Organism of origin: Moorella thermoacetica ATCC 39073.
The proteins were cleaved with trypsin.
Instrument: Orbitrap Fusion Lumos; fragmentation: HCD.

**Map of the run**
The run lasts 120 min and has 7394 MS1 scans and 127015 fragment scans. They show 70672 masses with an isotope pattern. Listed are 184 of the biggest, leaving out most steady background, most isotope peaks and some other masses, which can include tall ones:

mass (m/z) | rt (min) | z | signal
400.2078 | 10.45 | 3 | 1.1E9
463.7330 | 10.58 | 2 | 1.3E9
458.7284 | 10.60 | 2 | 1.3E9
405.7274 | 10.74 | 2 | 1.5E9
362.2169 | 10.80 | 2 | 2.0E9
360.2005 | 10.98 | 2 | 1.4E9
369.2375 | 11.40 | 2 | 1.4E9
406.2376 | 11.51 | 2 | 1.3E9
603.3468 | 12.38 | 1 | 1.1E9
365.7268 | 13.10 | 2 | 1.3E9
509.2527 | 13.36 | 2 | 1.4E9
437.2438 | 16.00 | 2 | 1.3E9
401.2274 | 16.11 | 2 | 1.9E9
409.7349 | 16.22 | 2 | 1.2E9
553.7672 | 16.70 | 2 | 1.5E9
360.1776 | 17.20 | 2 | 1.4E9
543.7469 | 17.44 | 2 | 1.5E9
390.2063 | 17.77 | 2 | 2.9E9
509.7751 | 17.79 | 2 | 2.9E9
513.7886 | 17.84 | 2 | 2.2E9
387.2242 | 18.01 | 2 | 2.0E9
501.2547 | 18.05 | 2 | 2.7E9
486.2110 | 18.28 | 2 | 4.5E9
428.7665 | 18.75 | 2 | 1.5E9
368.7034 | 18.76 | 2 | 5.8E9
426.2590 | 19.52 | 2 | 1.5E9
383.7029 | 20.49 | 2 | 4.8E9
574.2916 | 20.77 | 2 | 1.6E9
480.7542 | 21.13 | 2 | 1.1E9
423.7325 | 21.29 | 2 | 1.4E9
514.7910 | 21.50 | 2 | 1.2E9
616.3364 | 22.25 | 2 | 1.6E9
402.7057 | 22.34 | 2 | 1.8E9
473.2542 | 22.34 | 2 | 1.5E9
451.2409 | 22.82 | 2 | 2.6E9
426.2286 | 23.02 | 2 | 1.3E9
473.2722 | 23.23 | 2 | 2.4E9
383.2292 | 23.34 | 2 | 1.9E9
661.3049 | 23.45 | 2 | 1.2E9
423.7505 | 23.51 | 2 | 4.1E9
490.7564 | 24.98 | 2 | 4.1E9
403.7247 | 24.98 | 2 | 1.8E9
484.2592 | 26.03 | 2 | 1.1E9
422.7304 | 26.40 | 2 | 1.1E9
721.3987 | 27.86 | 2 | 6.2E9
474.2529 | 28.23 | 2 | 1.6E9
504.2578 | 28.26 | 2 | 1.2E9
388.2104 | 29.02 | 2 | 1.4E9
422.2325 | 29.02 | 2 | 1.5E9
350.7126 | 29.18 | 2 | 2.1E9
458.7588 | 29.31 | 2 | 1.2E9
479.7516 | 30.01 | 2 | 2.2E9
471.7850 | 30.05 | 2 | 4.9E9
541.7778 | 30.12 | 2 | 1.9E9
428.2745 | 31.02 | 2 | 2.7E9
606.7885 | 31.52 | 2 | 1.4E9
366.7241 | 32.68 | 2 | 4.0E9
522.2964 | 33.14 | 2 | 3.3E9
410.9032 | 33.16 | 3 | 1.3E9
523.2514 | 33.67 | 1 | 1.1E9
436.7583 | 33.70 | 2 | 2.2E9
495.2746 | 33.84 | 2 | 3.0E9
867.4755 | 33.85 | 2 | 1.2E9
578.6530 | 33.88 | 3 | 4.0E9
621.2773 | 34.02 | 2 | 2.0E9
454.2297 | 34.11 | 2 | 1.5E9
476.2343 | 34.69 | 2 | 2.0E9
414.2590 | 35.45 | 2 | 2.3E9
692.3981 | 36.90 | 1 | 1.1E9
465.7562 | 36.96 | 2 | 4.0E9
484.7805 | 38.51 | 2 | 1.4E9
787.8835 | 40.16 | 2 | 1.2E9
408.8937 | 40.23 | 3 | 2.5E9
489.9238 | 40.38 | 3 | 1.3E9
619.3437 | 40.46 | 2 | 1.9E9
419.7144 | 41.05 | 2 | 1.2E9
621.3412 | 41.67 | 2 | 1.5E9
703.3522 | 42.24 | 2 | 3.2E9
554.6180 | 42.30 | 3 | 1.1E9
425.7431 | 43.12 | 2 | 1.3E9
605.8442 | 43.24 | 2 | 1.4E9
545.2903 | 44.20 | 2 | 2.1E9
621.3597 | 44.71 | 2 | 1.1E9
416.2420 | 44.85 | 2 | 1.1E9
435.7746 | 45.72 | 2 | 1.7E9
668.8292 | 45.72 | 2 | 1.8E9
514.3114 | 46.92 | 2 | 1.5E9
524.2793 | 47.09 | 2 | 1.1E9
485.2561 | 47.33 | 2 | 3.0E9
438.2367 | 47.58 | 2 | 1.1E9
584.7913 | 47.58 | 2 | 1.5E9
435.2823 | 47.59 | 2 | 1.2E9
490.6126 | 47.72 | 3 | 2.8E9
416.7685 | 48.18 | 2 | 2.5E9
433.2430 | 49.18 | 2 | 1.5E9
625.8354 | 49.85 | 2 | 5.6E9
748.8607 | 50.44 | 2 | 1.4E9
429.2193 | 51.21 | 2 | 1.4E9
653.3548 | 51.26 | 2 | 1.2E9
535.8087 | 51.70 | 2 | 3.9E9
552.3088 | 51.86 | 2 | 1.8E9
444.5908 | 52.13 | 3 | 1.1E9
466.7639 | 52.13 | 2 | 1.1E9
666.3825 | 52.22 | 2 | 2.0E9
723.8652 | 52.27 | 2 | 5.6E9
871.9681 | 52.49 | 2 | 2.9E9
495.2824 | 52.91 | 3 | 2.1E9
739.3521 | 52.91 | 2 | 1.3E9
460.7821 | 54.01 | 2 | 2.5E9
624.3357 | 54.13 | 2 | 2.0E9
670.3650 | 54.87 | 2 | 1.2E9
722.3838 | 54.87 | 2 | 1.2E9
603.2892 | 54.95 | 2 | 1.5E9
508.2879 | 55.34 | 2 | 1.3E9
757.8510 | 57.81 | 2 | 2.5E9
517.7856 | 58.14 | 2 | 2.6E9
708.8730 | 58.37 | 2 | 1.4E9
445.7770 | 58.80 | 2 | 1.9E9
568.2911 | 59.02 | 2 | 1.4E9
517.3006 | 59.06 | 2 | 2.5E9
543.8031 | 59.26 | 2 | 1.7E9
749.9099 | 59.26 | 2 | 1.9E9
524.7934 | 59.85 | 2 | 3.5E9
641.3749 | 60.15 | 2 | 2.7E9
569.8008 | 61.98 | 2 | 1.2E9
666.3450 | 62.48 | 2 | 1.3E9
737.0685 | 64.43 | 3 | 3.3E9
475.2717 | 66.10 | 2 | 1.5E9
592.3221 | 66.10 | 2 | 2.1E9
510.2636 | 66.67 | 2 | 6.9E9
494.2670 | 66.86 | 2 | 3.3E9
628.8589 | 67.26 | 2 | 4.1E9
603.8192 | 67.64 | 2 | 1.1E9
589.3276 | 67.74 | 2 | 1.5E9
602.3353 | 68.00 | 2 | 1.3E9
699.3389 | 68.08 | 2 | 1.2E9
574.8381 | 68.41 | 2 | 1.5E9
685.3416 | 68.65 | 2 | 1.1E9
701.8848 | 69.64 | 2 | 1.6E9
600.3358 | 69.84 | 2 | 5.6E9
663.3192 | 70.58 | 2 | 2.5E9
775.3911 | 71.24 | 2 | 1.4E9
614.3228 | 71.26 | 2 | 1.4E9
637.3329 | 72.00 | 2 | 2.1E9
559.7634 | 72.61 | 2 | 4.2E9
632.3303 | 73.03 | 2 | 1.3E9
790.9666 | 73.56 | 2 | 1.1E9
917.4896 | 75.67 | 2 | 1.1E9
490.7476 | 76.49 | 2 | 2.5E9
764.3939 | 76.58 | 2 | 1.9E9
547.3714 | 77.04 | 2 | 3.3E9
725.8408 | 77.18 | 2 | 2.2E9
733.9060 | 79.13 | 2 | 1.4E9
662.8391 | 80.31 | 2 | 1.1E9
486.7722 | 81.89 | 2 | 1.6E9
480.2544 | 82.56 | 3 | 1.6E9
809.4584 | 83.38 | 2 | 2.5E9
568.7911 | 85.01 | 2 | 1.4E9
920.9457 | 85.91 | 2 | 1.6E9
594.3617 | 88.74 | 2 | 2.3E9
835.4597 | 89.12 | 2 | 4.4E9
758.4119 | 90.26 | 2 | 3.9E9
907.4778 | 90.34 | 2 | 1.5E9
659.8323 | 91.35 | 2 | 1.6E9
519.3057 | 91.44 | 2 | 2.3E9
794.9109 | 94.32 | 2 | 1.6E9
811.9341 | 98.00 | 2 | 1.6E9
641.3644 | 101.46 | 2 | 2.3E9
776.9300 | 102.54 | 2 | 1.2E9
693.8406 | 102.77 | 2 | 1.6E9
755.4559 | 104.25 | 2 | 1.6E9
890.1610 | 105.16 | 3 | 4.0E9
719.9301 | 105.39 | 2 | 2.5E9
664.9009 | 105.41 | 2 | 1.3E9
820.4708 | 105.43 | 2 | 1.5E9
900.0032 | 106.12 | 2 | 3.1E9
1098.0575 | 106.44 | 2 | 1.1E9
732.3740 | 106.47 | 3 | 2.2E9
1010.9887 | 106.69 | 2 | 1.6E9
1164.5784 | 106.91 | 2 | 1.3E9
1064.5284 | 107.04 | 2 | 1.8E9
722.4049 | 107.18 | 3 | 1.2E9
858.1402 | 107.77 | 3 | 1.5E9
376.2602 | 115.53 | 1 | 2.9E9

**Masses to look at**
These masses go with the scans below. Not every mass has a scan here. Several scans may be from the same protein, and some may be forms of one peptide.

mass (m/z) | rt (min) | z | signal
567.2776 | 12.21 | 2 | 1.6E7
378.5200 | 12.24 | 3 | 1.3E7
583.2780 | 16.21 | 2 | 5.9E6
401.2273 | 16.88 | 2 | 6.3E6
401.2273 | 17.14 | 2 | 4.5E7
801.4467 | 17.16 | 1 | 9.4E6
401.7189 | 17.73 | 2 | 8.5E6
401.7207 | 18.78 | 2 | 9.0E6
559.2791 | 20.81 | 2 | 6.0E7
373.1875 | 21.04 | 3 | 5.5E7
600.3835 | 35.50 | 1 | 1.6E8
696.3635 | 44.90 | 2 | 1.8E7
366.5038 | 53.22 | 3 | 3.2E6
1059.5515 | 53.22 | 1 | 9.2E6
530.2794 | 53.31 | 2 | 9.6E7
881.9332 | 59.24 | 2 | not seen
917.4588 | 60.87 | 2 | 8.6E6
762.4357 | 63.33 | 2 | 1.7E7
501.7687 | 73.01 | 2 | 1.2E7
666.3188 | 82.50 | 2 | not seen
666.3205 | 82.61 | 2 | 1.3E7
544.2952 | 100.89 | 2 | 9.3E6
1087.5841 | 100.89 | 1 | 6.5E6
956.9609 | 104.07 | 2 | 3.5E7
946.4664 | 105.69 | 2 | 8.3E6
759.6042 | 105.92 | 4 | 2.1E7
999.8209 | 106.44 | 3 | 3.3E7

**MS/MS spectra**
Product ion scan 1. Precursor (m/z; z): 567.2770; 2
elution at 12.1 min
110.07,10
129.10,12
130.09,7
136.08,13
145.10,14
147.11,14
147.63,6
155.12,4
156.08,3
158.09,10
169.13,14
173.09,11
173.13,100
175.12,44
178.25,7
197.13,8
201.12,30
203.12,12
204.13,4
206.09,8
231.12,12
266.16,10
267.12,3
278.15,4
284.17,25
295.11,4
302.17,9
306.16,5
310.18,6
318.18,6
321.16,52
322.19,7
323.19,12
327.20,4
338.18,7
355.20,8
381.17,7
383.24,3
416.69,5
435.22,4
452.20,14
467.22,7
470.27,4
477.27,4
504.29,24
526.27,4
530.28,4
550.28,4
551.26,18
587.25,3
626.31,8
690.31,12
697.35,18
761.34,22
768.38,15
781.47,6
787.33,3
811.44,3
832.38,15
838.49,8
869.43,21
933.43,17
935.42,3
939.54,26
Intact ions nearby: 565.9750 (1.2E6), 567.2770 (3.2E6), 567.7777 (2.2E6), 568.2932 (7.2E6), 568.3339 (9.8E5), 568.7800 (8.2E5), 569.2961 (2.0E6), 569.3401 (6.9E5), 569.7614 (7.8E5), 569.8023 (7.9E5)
Possible sequences:
1. SLTAAC[Carbamidomethyl]M[Oxidation]VHK (0.99)
Source protein: Corrinoid/iron-sulfur protein small subunit (acsD, Q07341)
Marked peaks: imm H 110.07; y1-H2O 129.10; y1-NH3 130.09; y1 147.11; a2 173.13; b2 201.12; y2-H2O 266.16; y2 284.17; b3 302.17; b4-H2O 355.20; y6 2+ 381.17; y3 383.24; y7 2+ 416.69; y8-CH4SO 2+ 435.22; y8 2+ 467.22; y4 530.28; y5-CH4SO 626.31; y5 690.31; y6-CH4SO 697.35; y6 761.34; y7-CH4SO 768.38; y7 832.38; y8-CH4SO 869.43; y8 933.43

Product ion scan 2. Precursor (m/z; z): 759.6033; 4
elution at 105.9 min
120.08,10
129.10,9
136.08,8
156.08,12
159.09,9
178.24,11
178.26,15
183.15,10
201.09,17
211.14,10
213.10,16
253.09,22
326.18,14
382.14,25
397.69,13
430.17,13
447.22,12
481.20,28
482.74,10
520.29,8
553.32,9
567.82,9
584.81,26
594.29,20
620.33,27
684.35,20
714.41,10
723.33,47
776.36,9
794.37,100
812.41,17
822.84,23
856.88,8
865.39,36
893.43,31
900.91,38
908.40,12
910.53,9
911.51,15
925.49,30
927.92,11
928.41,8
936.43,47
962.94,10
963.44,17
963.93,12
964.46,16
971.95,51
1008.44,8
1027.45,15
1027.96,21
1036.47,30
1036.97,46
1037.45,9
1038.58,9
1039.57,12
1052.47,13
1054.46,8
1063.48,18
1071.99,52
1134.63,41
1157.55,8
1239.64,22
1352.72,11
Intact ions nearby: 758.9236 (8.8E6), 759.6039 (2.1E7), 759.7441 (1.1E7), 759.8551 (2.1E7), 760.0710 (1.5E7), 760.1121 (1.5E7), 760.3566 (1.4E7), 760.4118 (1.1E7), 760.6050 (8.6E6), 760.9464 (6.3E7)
Possible sequences:
1. DHEVLEAVAEAAAGENLLLGNAEQENYK with a calcium ion in place of two protons (+37.947 Da); the site is not settled (0.90)
Source protein: Corrinoid/iron-sulfur protein small subunit (acsD, Q07341)
Marked peaks: y1-H2O 129.10; imm Y 136.08; int. EA 201.09; b2 253.09; b3 382.14; b7 2+ 397.69; b8 2+ 447.22; b4 481.20; b9 2+ 482.74; b5 594.29; b6 723.33; b7-H2O 776.36; b7 794.37; b16 2+ 822.84; y15-NH3 2+ 856.88; y15 2+ 865.39; b8 893.43; y16 2+ 900.91; y17 2+ 936.43; y18-H2O 2+ 962.94; y18-H2O 2+ isotope 963.44; y18 2+ 971.95; y19-H2O 2+ 1027.45; y19-NH3 2+ 1027.96; y19 2+ 1036.47; y19 2+ isotope 1036.97; y9 1052.47; y20-NH3 2+ 1063.48; y20 2+ 1071.99

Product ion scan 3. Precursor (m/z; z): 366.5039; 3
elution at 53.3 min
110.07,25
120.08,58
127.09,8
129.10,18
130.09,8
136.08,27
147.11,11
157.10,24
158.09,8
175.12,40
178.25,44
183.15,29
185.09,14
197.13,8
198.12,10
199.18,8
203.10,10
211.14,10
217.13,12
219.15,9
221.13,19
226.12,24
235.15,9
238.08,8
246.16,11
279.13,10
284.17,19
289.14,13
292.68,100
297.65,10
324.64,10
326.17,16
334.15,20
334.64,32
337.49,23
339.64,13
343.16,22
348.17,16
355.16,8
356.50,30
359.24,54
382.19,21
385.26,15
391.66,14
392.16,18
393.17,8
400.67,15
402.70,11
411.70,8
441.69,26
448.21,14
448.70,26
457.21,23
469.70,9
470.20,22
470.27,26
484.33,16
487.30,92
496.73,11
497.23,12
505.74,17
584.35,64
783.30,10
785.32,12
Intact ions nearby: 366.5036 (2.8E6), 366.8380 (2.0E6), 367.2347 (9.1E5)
Possible sequences:
1. SPLDINIC[Carbamidomethyl]K + a calcium ion in place of two protons (+37.947 Da) (site open) (0.90)
Source protein: Corrinoid/iron-sulfur protein small subunit (acsD, Q07341)
Marked peaks: y1-H2O 129.10; y1-NH3 130.09; y1 147.11; a2 157.10; b2 185.09; y8 3+ 337.49; y6-H2O 2+ 391.66; y6-NH3 2+ 392.16; y6 2+ 400.67; y7-H2O 2+ 448.21; y7-NH3 2+ 448.70; y7 2+ 457.21; y8-H2O 2+ 496.73; y8-NH3 2+ 497.23; y8 2+ 505.74; y6-NH3 783.30

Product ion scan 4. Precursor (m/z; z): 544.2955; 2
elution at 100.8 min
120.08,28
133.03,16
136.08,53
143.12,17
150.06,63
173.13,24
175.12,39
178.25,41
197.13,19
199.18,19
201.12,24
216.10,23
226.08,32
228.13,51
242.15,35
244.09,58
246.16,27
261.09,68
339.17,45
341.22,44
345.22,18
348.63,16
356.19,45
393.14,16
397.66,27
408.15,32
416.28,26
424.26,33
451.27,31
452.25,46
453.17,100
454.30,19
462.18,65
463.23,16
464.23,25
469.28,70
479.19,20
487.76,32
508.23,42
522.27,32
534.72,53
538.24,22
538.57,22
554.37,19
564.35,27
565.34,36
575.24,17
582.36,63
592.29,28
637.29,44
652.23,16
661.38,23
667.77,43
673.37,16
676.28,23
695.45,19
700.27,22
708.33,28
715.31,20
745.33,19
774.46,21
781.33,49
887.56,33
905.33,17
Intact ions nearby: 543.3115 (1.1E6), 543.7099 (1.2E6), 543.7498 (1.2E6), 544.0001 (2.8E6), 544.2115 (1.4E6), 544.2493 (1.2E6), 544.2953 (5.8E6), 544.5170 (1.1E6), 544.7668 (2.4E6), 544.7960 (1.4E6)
Possible sequences:
1. QLNILINEM (0.99)
Source protein: Corrinoid/iron-sulfur protein small subunit (acsD, Q07341)
Marked peaks: y1 150.06; b2 242.15; y2-H2O 261.09; b3-NH3 339.17; int. LNI 341.22; b3 356.19; y3 393.14; b4-H2O 451.27; b4-NH3 452.25; int. LNIL 454.30; b4 469.28; a5 554.37; b5-H2O 564.35; b5-NH3 565.34; b5 582.36; b6 695.45

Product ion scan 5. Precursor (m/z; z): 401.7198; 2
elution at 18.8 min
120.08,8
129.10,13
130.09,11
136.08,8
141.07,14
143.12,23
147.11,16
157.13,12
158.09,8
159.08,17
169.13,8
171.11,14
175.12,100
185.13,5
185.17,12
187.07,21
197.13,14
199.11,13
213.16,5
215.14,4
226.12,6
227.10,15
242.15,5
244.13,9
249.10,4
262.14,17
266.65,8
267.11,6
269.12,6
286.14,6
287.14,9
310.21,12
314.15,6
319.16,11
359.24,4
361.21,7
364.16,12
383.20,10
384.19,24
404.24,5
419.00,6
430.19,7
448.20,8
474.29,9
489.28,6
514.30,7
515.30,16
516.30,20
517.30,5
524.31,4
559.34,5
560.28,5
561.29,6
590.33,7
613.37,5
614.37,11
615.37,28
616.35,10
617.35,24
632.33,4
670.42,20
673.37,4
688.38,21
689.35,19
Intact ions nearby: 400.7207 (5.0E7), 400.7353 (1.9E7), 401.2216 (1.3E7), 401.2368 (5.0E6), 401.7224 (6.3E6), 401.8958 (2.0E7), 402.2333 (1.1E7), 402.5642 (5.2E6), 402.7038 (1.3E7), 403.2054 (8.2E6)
Possible sequences:
1. LGALQ[Deamidated]GDK (0.99)
Source protein: Corrinoid/iron-sulfur protein small subunit (acsD, Q07341)
Marked peaks: y1-H2O 129.10; y1-NH3 130.09; a2 143.12; y1 147.11; b2 171.11; b3 242.15; y2-H2O 244.13; y2 262.14; y3 319.16; y4-H2O 430.19; y4 448.20; y5 561.29; y6 632.33; y7 689.35

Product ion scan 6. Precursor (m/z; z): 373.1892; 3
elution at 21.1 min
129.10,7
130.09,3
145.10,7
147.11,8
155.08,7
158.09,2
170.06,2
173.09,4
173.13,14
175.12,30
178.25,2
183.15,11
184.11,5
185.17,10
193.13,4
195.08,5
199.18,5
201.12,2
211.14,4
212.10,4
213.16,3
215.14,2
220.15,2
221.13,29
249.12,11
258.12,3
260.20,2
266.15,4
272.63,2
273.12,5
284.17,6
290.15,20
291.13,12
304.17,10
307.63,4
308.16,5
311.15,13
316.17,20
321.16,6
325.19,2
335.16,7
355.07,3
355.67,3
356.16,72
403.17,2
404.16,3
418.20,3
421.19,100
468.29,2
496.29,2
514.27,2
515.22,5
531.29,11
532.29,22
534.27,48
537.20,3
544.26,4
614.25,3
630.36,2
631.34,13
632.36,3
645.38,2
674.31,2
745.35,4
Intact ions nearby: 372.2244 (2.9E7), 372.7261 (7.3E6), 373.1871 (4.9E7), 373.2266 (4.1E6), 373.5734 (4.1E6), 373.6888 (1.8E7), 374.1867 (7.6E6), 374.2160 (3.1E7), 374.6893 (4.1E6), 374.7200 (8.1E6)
Relative to scan 1, this peptide measures about 15.99 Da lighter. Recurring here: that scan's b2, y1 and y2. Moved by the same mass: scan 1's y5 to 674.31, y6 to 745.35.
Possible sequences:
1. SLTAAC[Carbamidomethyl]MVHK (0.90)
Source protein: Corrinoid/iron-sulfur protein small subunit (acsD, Q07341)
Marked peaks: y1-H2O 129.10; y1-NH3 130.09; y1 147.11; a2 173.13; b2 201.12; y2 284.17; y5 674.31; y6 745.35

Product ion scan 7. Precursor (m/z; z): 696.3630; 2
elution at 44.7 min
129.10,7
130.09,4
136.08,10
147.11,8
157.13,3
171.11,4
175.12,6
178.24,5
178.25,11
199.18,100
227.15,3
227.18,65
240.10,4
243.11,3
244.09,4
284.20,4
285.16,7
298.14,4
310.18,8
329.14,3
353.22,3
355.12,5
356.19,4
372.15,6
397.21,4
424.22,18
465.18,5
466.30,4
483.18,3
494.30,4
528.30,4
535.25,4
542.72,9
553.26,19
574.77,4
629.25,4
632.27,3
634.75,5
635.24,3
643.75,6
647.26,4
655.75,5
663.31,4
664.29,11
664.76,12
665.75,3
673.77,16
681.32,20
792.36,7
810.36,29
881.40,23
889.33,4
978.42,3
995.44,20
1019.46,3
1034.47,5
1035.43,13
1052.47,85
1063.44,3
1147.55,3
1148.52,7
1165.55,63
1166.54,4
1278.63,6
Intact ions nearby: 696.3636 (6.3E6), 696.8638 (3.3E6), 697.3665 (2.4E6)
Possible sequences:
1. LLLGNAEQENYK (0.99)
Source protein: Corrinoid/iron-sulfur protein small subunit (acsD, Q07341)
Marked peaks: y1-H2O 129.10; y1-NH3 130.09; imm Y 136.08; y1 147.11; int. LG 171.11; a2 199.18; b2 227.18; int. GNA 243.11; int. EN 244.09; int. LLG 284.20; int. LGN 285.16; y2 310.18; int. AEQ 329.14; int. LGNA 356.19; int. QEN 372.15; y3 424.22; b5-NH3 494.30; y4-H2O 535.25; y4 553.26; y10-NH3 2+ 574.77; y5-H2O 663.31; y5-NH3 664.29; y5 681.32; y6-H2O 792.36; y6 810.36; y7 881.40; y8-NH3 978.42; y8 995.44; y9-H2O 1034.47; y9-NH3 1035.43; y9 1052.47; y10-H2O 1147.55; y10-NH3 1148.52; y10 1165.55; y11 1278.63

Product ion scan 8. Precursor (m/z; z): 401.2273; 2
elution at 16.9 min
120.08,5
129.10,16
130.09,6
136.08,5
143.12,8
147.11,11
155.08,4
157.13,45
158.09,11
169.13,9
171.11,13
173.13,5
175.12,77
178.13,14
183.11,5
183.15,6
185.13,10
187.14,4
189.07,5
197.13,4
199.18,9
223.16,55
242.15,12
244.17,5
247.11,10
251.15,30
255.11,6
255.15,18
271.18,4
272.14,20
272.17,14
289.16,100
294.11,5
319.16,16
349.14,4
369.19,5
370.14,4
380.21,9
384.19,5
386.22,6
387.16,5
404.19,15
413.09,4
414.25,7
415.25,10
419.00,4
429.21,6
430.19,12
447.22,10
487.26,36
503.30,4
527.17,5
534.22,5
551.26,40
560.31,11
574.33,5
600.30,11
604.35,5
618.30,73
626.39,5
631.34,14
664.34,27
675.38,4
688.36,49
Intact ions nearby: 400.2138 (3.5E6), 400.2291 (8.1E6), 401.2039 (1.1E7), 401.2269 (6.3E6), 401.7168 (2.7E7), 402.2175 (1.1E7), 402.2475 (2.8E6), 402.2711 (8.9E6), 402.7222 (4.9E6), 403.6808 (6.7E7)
Compared with scan 5, this peptide measures about 0.99 Da lighter. The peaks in common include scan 5's b2, b3, y1 and y3. Shifted by that mass: scan 5's y4 to 447.22, y5 to 560.31, y6 to 631.34, y7 to 688.36.
Possible sequences:
1. LGALQGDK (0.99)
Source protein: Corrinoid/iron-sulfur protein small subunit (acsD, Q07341)
Marked peaks: y1-H2O 129.10; y1-NH3 130.09; a2 143.12; y1 147.11; b2 171.11; b3 242.15; y3 319.16; y4-H2O 429.21; y4-NH3 430.19; y4 447.22; y5 560.31; y6 631.34; y7 688.36

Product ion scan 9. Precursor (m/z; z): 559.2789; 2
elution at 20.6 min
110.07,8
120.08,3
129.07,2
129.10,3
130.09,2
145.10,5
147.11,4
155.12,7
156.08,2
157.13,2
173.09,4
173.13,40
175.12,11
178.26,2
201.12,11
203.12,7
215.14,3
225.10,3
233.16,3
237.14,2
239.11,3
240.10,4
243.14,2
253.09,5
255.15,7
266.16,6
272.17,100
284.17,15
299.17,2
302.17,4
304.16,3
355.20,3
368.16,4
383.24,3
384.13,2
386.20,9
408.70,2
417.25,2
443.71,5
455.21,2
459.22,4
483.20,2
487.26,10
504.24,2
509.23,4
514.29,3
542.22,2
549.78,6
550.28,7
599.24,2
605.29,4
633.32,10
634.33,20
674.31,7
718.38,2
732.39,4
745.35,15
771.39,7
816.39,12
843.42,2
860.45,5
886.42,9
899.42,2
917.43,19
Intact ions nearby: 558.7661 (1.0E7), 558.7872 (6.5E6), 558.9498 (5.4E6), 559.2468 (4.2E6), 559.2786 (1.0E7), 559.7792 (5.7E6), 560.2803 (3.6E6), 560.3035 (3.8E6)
Same neutral mass as scan 6, in a different charge state and at about the same time. Recurring here: that scan's b2, y1, y2, y5 and y6.
Possible sequences:
1. SLTAAC[Carbamidomethyl]MVHK (0.99)
Source protein: Corrinoid/iron-sulfur protein small subunit (acsD, Q07341)
Marked peaks: imm H 110.07; y1-H2O 129.10; y1-NH3 130.09; y1 147.11; a2 173.13; b2 201.12; y2-H2O 266.16; y2 284.17; b3 302.17; b4-H2O 355.20; y3 383.24; y7 2+ 408.70; y8 2+ 459.22; y4 514.29; parent-H2O 2+ 550.28; y5 674.31; y6 745.35; y7 816.39; y8-H2O 899.42; y8 917.43
Looks chimeric with: VMDHFTNPR [z=2] - y1 175.12; y2 272.17; b4 483.20; y4 487.26; y5 634.33; y6 771.39; y7 886.42

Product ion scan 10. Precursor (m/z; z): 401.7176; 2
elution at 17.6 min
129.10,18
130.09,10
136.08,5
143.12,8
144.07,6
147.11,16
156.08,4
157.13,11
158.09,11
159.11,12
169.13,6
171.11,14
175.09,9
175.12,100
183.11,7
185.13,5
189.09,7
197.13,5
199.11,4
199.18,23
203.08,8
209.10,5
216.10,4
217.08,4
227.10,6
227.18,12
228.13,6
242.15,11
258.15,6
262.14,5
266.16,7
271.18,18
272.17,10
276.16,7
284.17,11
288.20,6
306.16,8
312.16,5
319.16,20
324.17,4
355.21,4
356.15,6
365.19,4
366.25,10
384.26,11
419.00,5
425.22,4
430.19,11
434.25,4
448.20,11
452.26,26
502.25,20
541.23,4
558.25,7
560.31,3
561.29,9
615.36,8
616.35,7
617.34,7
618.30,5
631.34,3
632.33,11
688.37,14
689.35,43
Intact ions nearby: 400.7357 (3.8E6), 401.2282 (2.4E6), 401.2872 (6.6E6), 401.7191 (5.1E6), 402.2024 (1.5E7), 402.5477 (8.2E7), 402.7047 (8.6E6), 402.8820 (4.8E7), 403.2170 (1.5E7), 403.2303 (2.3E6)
Same precursor as scan 5. Shared peaks include scan 5's b3, y1, y2, y3, y4, y5, y6 and y7.
Possible sequences:
1. LGALQ[Deamidated]GDK (0.99)
Source protein: Corrinoid/iron-sulfur protein small subunit (acsD, Q07341)
Marked peaks: y1-H2O 129.10; y1-NH3 130.09; a2 143.12; y1 147.11; b2 171.11; b3 242.15; y2 262.14; y3 319.16; y4-H2O 430.19; y4 448.20; y5 561.29; y6 632.33; y7 689.35

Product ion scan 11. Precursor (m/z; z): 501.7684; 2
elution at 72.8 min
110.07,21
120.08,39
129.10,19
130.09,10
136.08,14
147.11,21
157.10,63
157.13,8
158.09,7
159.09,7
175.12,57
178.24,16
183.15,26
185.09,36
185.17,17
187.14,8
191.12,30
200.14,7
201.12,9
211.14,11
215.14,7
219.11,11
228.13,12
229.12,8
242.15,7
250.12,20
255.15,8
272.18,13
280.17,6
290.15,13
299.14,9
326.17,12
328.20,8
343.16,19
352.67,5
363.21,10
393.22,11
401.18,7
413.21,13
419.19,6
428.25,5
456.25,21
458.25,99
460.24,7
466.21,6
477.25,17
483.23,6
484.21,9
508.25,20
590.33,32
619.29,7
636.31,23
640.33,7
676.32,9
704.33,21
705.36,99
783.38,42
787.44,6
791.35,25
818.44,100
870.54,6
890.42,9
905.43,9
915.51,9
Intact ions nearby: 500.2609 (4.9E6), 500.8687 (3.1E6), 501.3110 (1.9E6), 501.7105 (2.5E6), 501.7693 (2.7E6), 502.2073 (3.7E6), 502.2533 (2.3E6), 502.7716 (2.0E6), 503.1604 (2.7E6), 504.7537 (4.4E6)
Against scan 3, this peptide measures about 94.97 Da lighter. The peaks in common include scan 3's b2 and y1. Shifted by that mass, divided by the ion's charge: scan 3's y8 2+ to 458.25.
Possible sequences:
1. SPLDINICK (0.99)
Source protein: Corrinoid/iron-sulfur protein small subunit (acsD, Q07341)
Marked peaks: y1-H2O 129.10; y1-NH3 130.09; y1 147.11; a2 157.10; int. PL-CO 183.15; b2 185.09; int. IN-CO 200.14; int. LD-CO 201.12; int. PL 211.14; int. IN 228.13; int. LD 229.12; y2 250.12; b3-H2O 280.17; int. PLD 326.17; int. DIN 343.16; y3 363.21; b4 413.21; int. LDIN 456.25; y8 2+ 458.25; y4 477.25; y5 590.33; b6 640.33; y6 705.36; y7 818.44

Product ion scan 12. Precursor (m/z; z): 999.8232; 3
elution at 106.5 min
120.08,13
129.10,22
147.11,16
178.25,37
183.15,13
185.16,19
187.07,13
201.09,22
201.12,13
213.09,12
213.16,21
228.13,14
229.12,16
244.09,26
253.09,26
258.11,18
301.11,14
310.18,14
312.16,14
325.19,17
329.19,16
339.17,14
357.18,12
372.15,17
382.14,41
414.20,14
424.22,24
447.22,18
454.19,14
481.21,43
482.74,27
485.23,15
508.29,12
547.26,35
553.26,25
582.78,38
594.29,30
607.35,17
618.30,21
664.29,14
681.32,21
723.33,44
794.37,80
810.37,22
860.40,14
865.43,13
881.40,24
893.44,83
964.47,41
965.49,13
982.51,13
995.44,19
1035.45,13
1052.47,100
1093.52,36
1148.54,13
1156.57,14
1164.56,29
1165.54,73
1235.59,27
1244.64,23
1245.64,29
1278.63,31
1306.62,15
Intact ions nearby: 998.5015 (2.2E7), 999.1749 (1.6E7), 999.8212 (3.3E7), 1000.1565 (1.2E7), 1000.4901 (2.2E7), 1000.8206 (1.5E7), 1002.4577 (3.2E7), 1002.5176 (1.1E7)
Relative to scan 2, the neutral mass is about 37.94 Da lighter. Recurring here: that scan's b4, b5, b6, b7, b8, b8 2+, b9 2+ and y9.
Possible sequences:
1. DHEVLEAVAEAAAGENLLLGNAEQENYK (0.99)
Source protein: Corrinoid/iron-sulfur protein small subunit (acsD, Q07341)
Marked peaks: y1-H2O 129.10; y1 147.11; int. VL-CO 185.16; int. GE 187.07; int. EA 201.09; int. EV-CO 201.12; int. VL 213.16; int. NL 228.13; int. EV 229.12; int. EN 244.09; b2 253.09; int. EQ 258.11; int. GEN 301.11; y2 310.18; int. ENL-H2O 339.17; int. ENL 357.18; b3 382.14; int. GENL 414.20; y3 424.22; b8 2+ 447.22; b4 481.21; b9 2+ 482.74; b10 2+ 547.26; y4 553.26; b11 2+ 582.78; b5 594.29; b12 2+ 618.30; y5-NH3 664.29; y5 681.32; b6 723.33; b7 794.37; y6 810.37; b17 2+ 860.40; y7 881.40; b8 893.44; b9 964.47; y8 995.44; y9-NH3 1035.45; y9 1052.47; b10 1093.52; y10-NH3 1148.54; b11 1164.56; y10 1165.54; b12 1235.59; y11 1278.63; b13 1306.62

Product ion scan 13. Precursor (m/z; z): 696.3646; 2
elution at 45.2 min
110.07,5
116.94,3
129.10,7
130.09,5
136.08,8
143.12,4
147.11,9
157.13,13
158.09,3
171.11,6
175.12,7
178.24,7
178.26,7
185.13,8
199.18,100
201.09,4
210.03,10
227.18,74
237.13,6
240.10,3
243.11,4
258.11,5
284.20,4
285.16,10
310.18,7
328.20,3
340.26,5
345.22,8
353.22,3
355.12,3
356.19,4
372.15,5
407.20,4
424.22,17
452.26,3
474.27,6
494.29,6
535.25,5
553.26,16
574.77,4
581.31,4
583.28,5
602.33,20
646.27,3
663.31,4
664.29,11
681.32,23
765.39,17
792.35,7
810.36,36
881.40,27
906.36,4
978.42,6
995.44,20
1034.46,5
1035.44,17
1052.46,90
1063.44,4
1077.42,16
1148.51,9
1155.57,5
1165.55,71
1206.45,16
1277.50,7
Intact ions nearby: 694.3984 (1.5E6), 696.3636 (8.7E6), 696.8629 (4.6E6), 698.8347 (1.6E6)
Same precursor as scan 7. Shared peaks include that scan's y3, y4, y5, y6, y7, y8, y9 and y10.
Possible sequences:
1. LLLGNAEQENYK (0.99)
Source protein: Corrinoid/iron-sulfur protein small subunit (acsD, Q07341)
Marked peaks: y1-H2O 129.10; y1-NH3 130.09; imm Y 136.08; int. LG-CO 143.12; y1 147.11; int. LG 171.11; a2 199.18; int. AE 201.09; b2 227.18; int. EQ-H2O 240.10; int. GNA 243.11; int. EQ 258.11; int. LLG 284.20; int. LGN 285.16; y2 310.18; b3 340.26; int. LGNA 356.19; int. QEN 372.15; y3-NH3 407.20; y3 424.22; b5-NH3 494.29; y4-H2O 535.25; y4 553.26; y10-NH3 2+ 574.77; y10 2+ 583.28; y5-H2O 663.31; y5-NH3 664.29; y5 681.32; y6-H2O 792.35; y6 810.36; y7 881.40; y8-NH3 978.42; y8 995.44; y9-H2O 1034.46; y9-NH3 1035.44; y9 1052.46; y10-NH3 1148.51; y10 1165.55

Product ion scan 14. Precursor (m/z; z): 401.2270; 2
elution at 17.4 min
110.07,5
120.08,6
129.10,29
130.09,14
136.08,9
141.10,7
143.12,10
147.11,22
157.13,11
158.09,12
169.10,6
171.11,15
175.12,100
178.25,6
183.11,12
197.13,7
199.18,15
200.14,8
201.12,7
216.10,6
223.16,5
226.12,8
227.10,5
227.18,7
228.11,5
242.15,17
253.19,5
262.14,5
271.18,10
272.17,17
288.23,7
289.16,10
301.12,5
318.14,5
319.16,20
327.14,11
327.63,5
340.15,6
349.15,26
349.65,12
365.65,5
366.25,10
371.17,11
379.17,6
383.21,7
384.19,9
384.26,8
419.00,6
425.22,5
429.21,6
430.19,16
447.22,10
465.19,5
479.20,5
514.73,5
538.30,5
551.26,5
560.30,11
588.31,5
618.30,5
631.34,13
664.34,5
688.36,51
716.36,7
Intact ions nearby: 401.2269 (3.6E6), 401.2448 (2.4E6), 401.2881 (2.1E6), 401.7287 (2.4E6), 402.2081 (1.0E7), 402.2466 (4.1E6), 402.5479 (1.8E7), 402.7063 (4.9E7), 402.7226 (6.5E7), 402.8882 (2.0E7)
Same precursor as scan 8. The peaks in common include scan 8's b2, b3, y1, y3, y4, y5, y6 and y7.
Possible sequences:
1. LGALQGDK (0.99)
Source protein: Corrinoid/iron-sulfur protein small subunit (acsD, Q07341)
Marked peaks: y1-H2O 129.10; y1-NH3 130.09; a2 143.12; y1 147.11; b2 171.11; b3 242.15; y2 262.14; int. QGD 301.12; y3 319.16; y4-H2O 429.21; y4-NH3 430.19; y4 447.22; y5 560.30; y6 631.34; y7 688.36

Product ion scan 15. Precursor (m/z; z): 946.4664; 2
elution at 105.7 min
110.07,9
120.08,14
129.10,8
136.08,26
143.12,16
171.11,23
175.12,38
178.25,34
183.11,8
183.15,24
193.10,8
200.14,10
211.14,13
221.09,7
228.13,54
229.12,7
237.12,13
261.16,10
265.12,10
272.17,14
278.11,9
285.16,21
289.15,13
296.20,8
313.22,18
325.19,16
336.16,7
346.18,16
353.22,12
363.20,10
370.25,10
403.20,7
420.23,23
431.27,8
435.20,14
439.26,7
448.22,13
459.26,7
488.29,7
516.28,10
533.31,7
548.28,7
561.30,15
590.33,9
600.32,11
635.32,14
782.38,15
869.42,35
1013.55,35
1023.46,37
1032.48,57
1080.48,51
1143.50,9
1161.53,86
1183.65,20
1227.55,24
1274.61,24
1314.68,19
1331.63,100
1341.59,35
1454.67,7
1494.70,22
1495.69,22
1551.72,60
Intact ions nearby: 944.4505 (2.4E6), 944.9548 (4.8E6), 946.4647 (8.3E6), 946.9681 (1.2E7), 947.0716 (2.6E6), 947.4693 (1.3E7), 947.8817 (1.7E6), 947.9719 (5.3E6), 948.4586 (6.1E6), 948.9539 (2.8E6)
Possible sequences:
1. IGGLGYGIEYSFSIMER (0.99)
Source protein: Corrinoid/iron-sulfur protein small subunit (acsD, Q07341)
Marked peaks: imm F 120.08; imm Y 136.08; a2 143.12; b2 171.11; y1 175.12; int. GY-CO 193.10; a3 200.14; int. GY 221.09; b3 228.13; int. GYG 278.11; int. GGLG 285.16; y3 435.20; a6 533.31; y4 548.28; b6 561.30; b7-H2O 600.32; y5 635.32; y6 782.38; y7 869.42; y8 1032.48; y9 1161.53; y10 1274.61; y11 1331.63; y12 1494.70; y12 isotope 1495.69; y13 1551.72

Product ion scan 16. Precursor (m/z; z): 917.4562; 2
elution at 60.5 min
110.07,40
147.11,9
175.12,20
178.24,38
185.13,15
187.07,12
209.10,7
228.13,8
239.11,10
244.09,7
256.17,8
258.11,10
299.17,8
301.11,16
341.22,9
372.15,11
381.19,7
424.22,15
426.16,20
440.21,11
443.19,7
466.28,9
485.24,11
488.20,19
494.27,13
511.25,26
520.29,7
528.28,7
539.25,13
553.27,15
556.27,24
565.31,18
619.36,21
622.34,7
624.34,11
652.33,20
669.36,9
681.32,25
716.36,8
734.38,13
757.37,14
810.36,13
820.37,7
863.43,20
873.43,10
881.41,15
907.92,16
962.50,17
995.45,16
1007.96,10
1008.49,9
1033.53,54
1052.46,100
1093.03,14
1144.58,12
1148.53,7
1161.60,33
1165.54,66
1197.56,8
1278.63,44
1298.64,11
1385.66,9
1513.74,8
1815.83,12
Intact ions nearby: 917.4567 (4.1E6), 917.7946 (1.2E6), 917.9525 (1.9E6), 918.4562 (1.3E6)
Relative to scan 13, the neutral mass is about 442.18 Da heavier. Recurring here: that scan's y3, y4, y5, y6, y7, y8, y9 and y10. Moved by the same mass: scan 13's b2 to 669.36 (b7 here).
Possible sequences:
1. AAGENLLLGNAEQENYK (0.99)
Source protein: Corrinoid/iron-sulfur protein small subunit (acsD, Q07341)
Marked peaks: y1 147.11; int. AGE 258.11; int. GEN 301.11; int. NLL 341.22; int. QEN 372.15; y3 424.22; b5-NH3 426.16; b5 443.19; a6 528.28; b6-NH3 539.25; y4 553.27; b6 556.27; b7-NH3 652.33; b7 669.36; y5 681.32; y6 810.36; y16-NH3 2+ 873.43; y7 881.41; y8 995.45; y9 1052.46; y10-NH3 1148.53; y10 1165.54; y11 1278.63

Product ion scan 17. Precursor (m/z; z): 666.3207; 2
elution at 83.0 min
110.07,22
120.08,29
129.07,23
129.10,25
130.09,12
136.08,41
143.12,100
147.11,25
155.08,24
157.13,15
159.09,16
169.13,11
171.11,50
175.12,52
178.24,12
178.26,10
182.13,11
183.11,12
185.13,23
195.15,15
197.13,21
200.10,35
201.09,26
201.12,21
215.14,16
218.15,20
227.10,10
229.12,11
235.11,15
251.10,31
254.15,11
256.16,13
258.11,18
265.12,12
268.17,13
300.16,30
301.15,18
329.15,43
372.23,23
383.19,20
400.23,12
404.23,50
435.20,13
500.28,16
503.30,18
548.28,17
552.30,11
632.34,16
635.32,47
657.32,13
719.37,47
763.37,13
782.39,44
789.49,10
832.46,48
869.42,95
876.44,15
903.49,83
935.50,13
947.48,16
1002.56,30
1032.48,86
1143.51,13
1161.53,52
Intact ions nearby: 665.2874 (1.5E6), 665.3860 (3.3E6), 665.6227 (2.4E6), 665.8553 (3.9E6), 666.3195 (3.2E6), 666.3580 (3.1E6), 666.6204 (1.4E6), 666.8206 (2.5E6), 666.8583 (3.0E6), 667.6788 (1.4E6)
Against scan 15, the neutral mass is about 560.29 Da lighter. Recurring here: that scan's y1, y3, y4, y5, y6, y7, y8 and y9.
Possible sequences:
1. GIEYSFSIMER (0.99)
Source protein: Corrinoid/iron-sulfur protein small subunit (acsD, Q07341)
Marked peaks: imm F 120.08; imm Y 136.08; a2 143.12; b2 171.11; y1 175.12; b3 300.16; y3 435.20; y4 548.28; y5 635.32; y6 782.39; y7 869.42; y8 1032.48; y9-H2O 1143.51; y9 1161.53

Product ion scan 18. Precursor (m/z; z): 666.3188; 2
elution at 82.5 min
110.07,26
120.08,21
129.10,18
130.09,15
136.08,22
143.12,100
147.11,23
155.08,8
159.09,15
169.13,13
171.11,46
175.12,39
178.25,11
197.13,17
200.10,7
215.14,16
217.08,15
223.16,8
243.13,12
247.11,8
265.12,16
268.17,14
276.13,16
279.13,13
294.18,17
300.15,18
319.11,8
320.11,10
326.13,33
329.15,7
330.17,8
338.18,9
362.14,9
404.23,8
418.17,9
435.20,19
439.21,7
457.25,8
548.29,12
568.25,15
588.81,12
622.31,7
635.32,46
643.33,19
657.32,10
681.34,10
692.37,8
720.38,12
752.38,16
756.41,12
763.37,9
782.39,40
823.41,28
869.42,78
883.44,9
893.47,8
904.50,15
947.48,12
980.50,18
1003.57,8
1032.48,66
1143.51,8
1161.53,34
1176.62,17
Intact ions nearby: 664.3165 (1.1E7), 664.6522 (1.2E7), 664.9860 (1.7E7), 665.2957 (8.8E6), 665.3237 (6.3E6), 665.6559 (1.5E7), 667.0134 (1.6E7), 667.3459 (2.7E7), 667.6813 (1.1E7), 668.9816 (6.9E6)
Same precursor as scan 17. Recurring here: that scan's y1, y3, y4, y5, y6, y7, y8 and y9.
Possible sequences:
1. GIEYSFSIMER (0.99)
Source protein: Corrinoid/iron-sulfur protein small subunit (acsD, Q07341)
Marked peaks: imm F 120.08; imm Y 136.08; a2 143.12; b2 171.11; y1 175.12; int. IE-CO 215.14; int. IE 243.13; b3 300.15; y3 435.20; y4 548.29; y5 635.32; parent-H2O 2+ 657.32; y6 782.39; y7 869.42; y8 1032.48; y9-H2O 1143.51; y9 1161.53

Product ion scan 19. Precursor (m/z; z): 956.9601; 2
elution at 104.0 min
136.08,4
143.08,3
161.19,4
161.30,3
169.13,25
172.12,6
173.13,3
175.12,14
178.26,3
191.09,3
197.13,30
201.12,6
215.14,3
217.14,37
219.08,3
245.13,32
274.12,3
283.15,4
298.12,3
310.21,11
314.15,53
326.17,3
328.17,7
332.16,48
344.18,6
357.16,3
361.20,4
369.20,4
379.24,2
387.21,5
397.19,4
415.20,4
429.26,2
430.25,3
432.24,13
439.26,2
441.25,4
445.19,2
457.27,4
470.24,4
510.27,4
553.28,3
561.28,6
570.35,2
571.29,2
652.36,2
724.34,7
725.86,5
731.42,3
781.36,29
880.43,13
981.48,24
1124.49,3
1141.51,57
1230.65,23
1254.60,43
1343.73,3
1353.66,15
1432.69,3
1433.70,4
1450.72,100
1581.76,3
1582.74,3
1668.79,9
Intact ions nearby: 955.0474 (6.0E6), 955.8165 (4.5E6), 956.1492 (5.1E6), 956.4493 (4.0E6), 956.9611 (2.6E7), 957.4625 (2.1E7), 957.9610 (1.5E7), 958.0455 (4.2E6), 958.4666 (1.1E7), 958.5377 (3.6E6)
Possible sequences:
1. MLSMPVIC[Carbamidomethyl]TVGYEAWR (0.99)
Source protein: Corrinoid/iron-sulfur protein small subunit (acsD, Q07341)
Marked peaks: imm Y 136.08; int. PV-CO 169.13; int. LS-CO 173.13; y1 175.12; int. SM-CO 191.09; int. PV 197.13; int. LS 201.12; a2 217.14; int. SM 219.08; b2 245.13; int. IC[Carbamidomethyl] 274.12; int. PVI 310.21; b3-H2O 314.15; int. MPV 328.17; b3 332.16; y2 361.20; int. SMPV 415.20; y3 432.24; int. MPVI 441.25; b4-H2O 445.19; int. PVIC[Carbamidomethyl] 470.24; y4 561.28; int. PVIC[Carbamidomethyl]T 571.29; y5 724.34; y12 2+ 725.86; y6 781.36; y7 880.43; y8 981.48; y9-NH3 1124.49; y9 1141.51; y10 1254.60; y11 1353.66; y12-NH3 1433.70; y12 1450.72; y13 1581.76; y14 1668.79

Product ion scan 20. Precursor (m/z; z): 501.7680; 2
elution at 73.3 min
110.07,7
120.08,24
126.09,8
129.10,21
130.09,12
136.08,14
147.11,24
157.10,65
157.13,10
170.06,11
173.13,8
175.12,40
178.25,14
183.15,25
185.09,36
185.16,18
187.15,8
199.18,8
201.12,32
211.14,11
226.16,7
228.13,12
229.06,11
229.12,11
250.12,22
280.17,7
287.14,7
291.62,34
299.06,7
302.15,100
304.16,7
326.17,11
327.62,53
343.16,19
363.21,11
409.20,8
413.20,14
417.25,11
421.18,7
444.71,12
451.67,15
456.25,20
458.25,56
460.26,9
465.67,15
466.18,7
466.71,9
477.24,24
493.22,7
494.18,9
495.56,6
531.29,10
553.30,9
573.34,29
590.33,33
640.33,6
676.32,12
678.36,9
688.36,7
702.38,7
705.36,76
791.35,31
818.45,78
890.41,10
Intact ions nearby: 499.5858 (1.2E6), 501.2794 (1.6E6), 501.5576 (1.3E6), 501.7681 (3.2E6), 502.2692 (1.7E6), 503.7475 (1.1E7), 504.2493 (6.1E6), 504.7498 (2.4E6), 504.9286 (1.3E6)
The same precursor as scan 11. Recurring here: that scan's y1, y2, y3, y4, y5, y6, y7 and y8 2+.
Possible sequences:
1. SPLDINICK (0.99)
Source protein: Corrinoid/iron-sulfur protein small subunit (acsD, Q07341)
Marked peaks: y1-H2O 129.10; y1-NH3 130.09; y1 147.11; a2 157.10; b2 185.09; y2 250.12; b3-H2O 280.17; int. PLD 326.17; int. DIN 343.16; y3 363.21; b4 413.20; int. LDIN 456.25; y8 2+ 458.25; y4 477.24; int. PLDIN 553.30; y5 590.33; b6 640.33; y6 705.36; y7 818.45

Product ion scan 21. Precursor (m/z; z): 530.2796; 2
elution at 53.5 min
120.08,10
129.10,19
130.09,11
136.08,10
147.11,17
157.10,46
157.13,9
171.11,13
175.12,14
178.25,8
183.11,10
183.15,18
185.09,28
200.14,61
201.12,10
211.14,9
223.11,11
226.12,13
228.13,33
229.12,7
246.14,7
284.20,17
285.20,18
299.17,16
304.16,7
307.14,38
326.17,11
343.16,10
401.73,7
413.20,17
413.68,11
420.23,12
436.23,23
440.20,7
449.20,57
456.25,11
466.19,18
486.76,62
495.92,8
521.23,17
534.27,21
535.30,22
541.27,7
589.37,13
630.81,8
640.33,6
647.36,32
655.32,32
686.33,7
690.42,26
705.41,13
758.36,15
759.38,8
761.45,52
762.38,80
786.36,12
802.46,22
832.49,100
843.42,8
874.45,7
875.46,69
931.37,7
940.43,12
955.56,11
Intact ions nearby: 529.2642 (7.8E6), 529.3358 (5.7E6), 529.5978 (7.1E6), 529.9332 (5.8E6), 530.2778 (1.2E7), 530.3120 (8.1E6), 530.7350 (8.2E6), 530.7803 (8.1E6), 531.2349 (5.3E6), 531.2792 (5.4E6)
Against scan 11, the neutral mass is about 57.02 Da heavier. Recurring here: scan 11's b2, b4, b6 and y1. Shifted by that mass: scan 11's y2 to 307.14, y3 to 420.23, y4 to 534.27, y5 to 647.36, y6 to 762.38.
Possible sequences:
1. SPLDINIC[Carbamidomethyl]K (0.99)
Source protein: Corrinoid/iron-sulfur protein small subunit (acsD, Q07341)
Marked peaks: y1-H2O 129.10; y1-NH3 130.09; y1 147.11; a2 157.10; b2 185.09; y2 307.14; int. PLD 326.17; int. DIN 343.16; b4 413.20; y3 420.23; int. LDIN 456.25; y8 2+ 486.76; y4 534.27; b6 640.33; y5 647.36; y6 762.38; y7 875.46
Looks chimeric with: RPGTENMPGIVGFGR [z=3] - y1 175.12; y4 436.23; y5 535.30; b6 655.32; y7 705.41; b7 786.36; y8 802.46; b9 940.43

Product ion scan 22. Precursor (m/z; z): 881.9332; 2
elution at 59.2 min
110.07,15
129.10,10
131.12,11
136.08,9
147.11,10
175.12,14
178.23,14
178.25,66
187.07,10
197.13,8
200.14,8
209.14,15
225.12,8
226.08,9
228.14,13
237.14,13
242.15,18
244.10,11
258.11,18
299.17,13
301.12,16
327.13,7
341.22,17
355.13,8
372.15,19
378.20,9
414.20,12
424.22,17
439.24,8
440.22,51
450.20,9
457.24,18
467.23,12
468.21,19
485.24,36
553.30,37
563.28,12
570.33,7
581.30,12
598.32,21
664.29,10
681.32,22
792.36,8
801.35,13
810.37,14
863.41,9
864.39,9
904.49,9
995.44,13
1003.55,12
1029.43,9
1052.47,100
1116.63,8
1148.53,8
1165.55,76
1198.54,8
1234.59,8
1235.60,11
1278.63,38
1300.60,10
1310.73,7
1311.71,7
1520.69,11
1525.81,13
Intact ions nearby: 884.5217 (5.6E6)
Against scan 16, the neutral mass is about 71.05 Da lighter. The peaks in common include that scan's y1, y3, y5, y6, y8, y9, y10 and y11. Shifted by that mass: that scan's b5 to 372.15 (b4 here), b6 to 485.24 (b5 here), b7 to 598.32 (b6 here).
Possible sequences:
1. AGENLLLGNAEQENYK (0.99)
Source protein: Corrinoid/iron-sulfur protein small subunit (acsD, Q07341)
Marked peaks: y1-H2O 129.10; imm Y 136.08; y1 147.11; int. GE 187.07; int. NL-CO 200.14; int. EN-H2O 226.08; int. NL 228.14; int. EN 244.10; b3 258.11; int. GEN 301.12; int. NLL 341.22; b4-NH3 355.13; b4 372.15; y3 424.22; a5 457.24; b5-H2O 467.23; b5-NH3 468.21; b5 485.24; b6-NH3 581.30; b6 598.32; y5-NH3 664.29; y5 681.32; y6-H2O 792.36; y6 810.37; y7-NH3 864.39; y8 995.44; y9 1052.47; y10-NH3 1148.53; y10 1165.55; y11 1278.63

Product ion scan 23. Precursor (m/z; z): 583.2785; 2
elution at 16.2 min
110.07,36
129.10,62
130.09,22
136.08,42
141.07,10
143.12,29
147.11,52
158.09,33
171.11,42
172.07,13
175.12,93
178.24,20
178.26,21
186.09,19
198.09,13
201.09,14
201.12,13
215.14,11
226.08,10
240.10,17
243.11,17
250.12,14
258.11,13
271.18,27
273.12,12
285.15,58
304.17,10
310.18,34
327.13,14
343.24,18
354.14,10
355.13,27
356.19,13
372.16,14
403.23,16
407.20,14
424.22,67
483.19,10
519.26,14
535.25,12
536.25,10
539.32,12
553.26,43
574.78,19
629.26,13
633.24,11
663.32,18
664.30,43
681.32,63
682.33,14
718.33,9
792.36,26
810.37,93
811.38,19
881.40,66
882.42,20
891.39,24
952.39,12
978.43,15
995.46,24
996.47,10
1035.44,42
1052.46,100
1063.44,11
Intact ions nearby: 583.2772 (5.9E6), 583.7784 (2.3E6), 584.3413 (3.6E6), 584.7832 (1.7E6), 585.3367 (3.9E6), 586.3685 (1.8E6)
Compared with scan 7, the neutral mass is about 226.17 Da lighter. The peaks in common include scan 7's y2, y3, y4, y5, y6, y7, y8 and y9.
Possible sequences:
1. LGNAEQENYK (0.99)
Source protein: Corrinoid/iron-sulfur protein small subunit (acsD, Q07341)
Marked peaks: y1-H2O 129.10; y1-NH3 130.09; imm Y 136.08; a2 143.12; y1 147.11; int. NA-CO 158.09; b2 171.11; int. GN 172.07; int. NA 186.09; int. AE 201.09; int. GNA 243.11; b3 285.15; y2 310.18; b4 356.19; y3-NH3 407.20; y3 424.22; y4-H2O 535.25; y4 553.26; parent-NH3 2+ 574.78; y5-H2O 663.32; y5-NH3 664.30; y5 681.32; y6-H2O 792.36; y6 810.37; y7 881.40; y8-NH3 978.43; y8 995.46; y9-NH3 1035.44; y9 1052.46

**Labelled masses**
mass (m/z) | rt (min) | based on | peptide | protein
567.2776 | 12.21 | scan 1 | SLTAAC[Carbamidomethyl]M[Oxidation]VHK | acsD
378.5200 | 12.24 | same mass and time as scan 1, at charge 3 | SLTAAC[Carbamidomethyl]M[Oxidation]VHK | acsD
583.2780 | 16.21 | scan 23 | LGNAEQENYK | acsD
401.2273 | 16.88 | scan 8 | LGALQGDK | acsD
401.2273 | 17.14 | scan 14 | LGALQGDK | acsD
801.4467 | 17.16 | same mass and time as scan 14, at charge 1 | LGALQGDK | acsD
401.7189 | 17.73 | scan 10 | LGALQ[Deamidated]GDK | acsD
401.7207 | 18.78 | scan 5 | LGALQ[Deamidated]GDK | acsD
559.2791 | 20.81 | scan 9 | SLTAAC[Carbamidomethyl]MVHK | acsD
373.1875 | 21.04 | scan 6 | SLTAAC[Carbamidomethyl]MVHK | acsD
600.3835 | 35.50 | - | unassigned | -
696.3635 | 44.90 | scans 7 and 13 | LLLGNAEQENYK | acsD
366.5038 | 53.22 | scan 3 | SPLDINIC[Carbamidomethyl]K plus a calcium ion in place of two protons (+37.947 Da), site not determined | acsD
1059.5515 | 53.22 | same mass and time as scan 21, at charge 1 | SPLDINIC[Carbamidomethyl]K | acsD
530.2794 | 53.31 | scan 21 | SPLDINIC[Carbamidomethyl]K | acsD
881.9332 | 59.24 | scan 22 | AGENLLLGNAEQENYK | acsD
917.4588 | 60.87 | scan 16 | AAGENLLLGNAEQENYK | acsD
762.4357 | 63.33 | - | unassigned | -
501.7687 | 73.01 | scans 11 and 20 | SPLDINICK | acsD
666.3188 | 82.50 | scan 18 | GIEYSFSIMER | acsD
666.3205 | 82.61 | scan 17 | GIEYSFSIMER | acsD
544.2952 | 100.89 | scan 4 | QLNILINEM | acsD
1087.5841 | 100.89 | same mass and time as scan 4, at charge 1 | QLNILINEM | acsD
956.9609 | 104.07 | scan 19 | MLSMPVIC[Carbamidomethyl]TVGYEAWR | acsD
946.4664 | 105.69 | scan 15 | IGGLGYGIEYSFSIMER | acsD
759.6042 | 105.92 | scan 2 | DHEVLEAVAEAAAGENLLLGNAEQENYK, carrying a calcium ion in place of two protons (+37.947 Da) at an undetermined site | acsD
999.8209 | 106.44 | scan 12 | DHEVLEAVAEAAAGENLLLGNAEQENYK | acsD

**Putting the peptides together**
- Scans 1, 2, 3, 4, 5, 6, 7, 8, 9, 10, 11, 12, 13, 14, 15, 16, 17, 18, 19, 20, 21, 22 and 23: 12 peptides of Corrinoid/iron-sulfur protein small subunit (acsD, Q07341). These scans cover residues 143-180, 187-204, 217-233 and 236-259 of its 323 residues.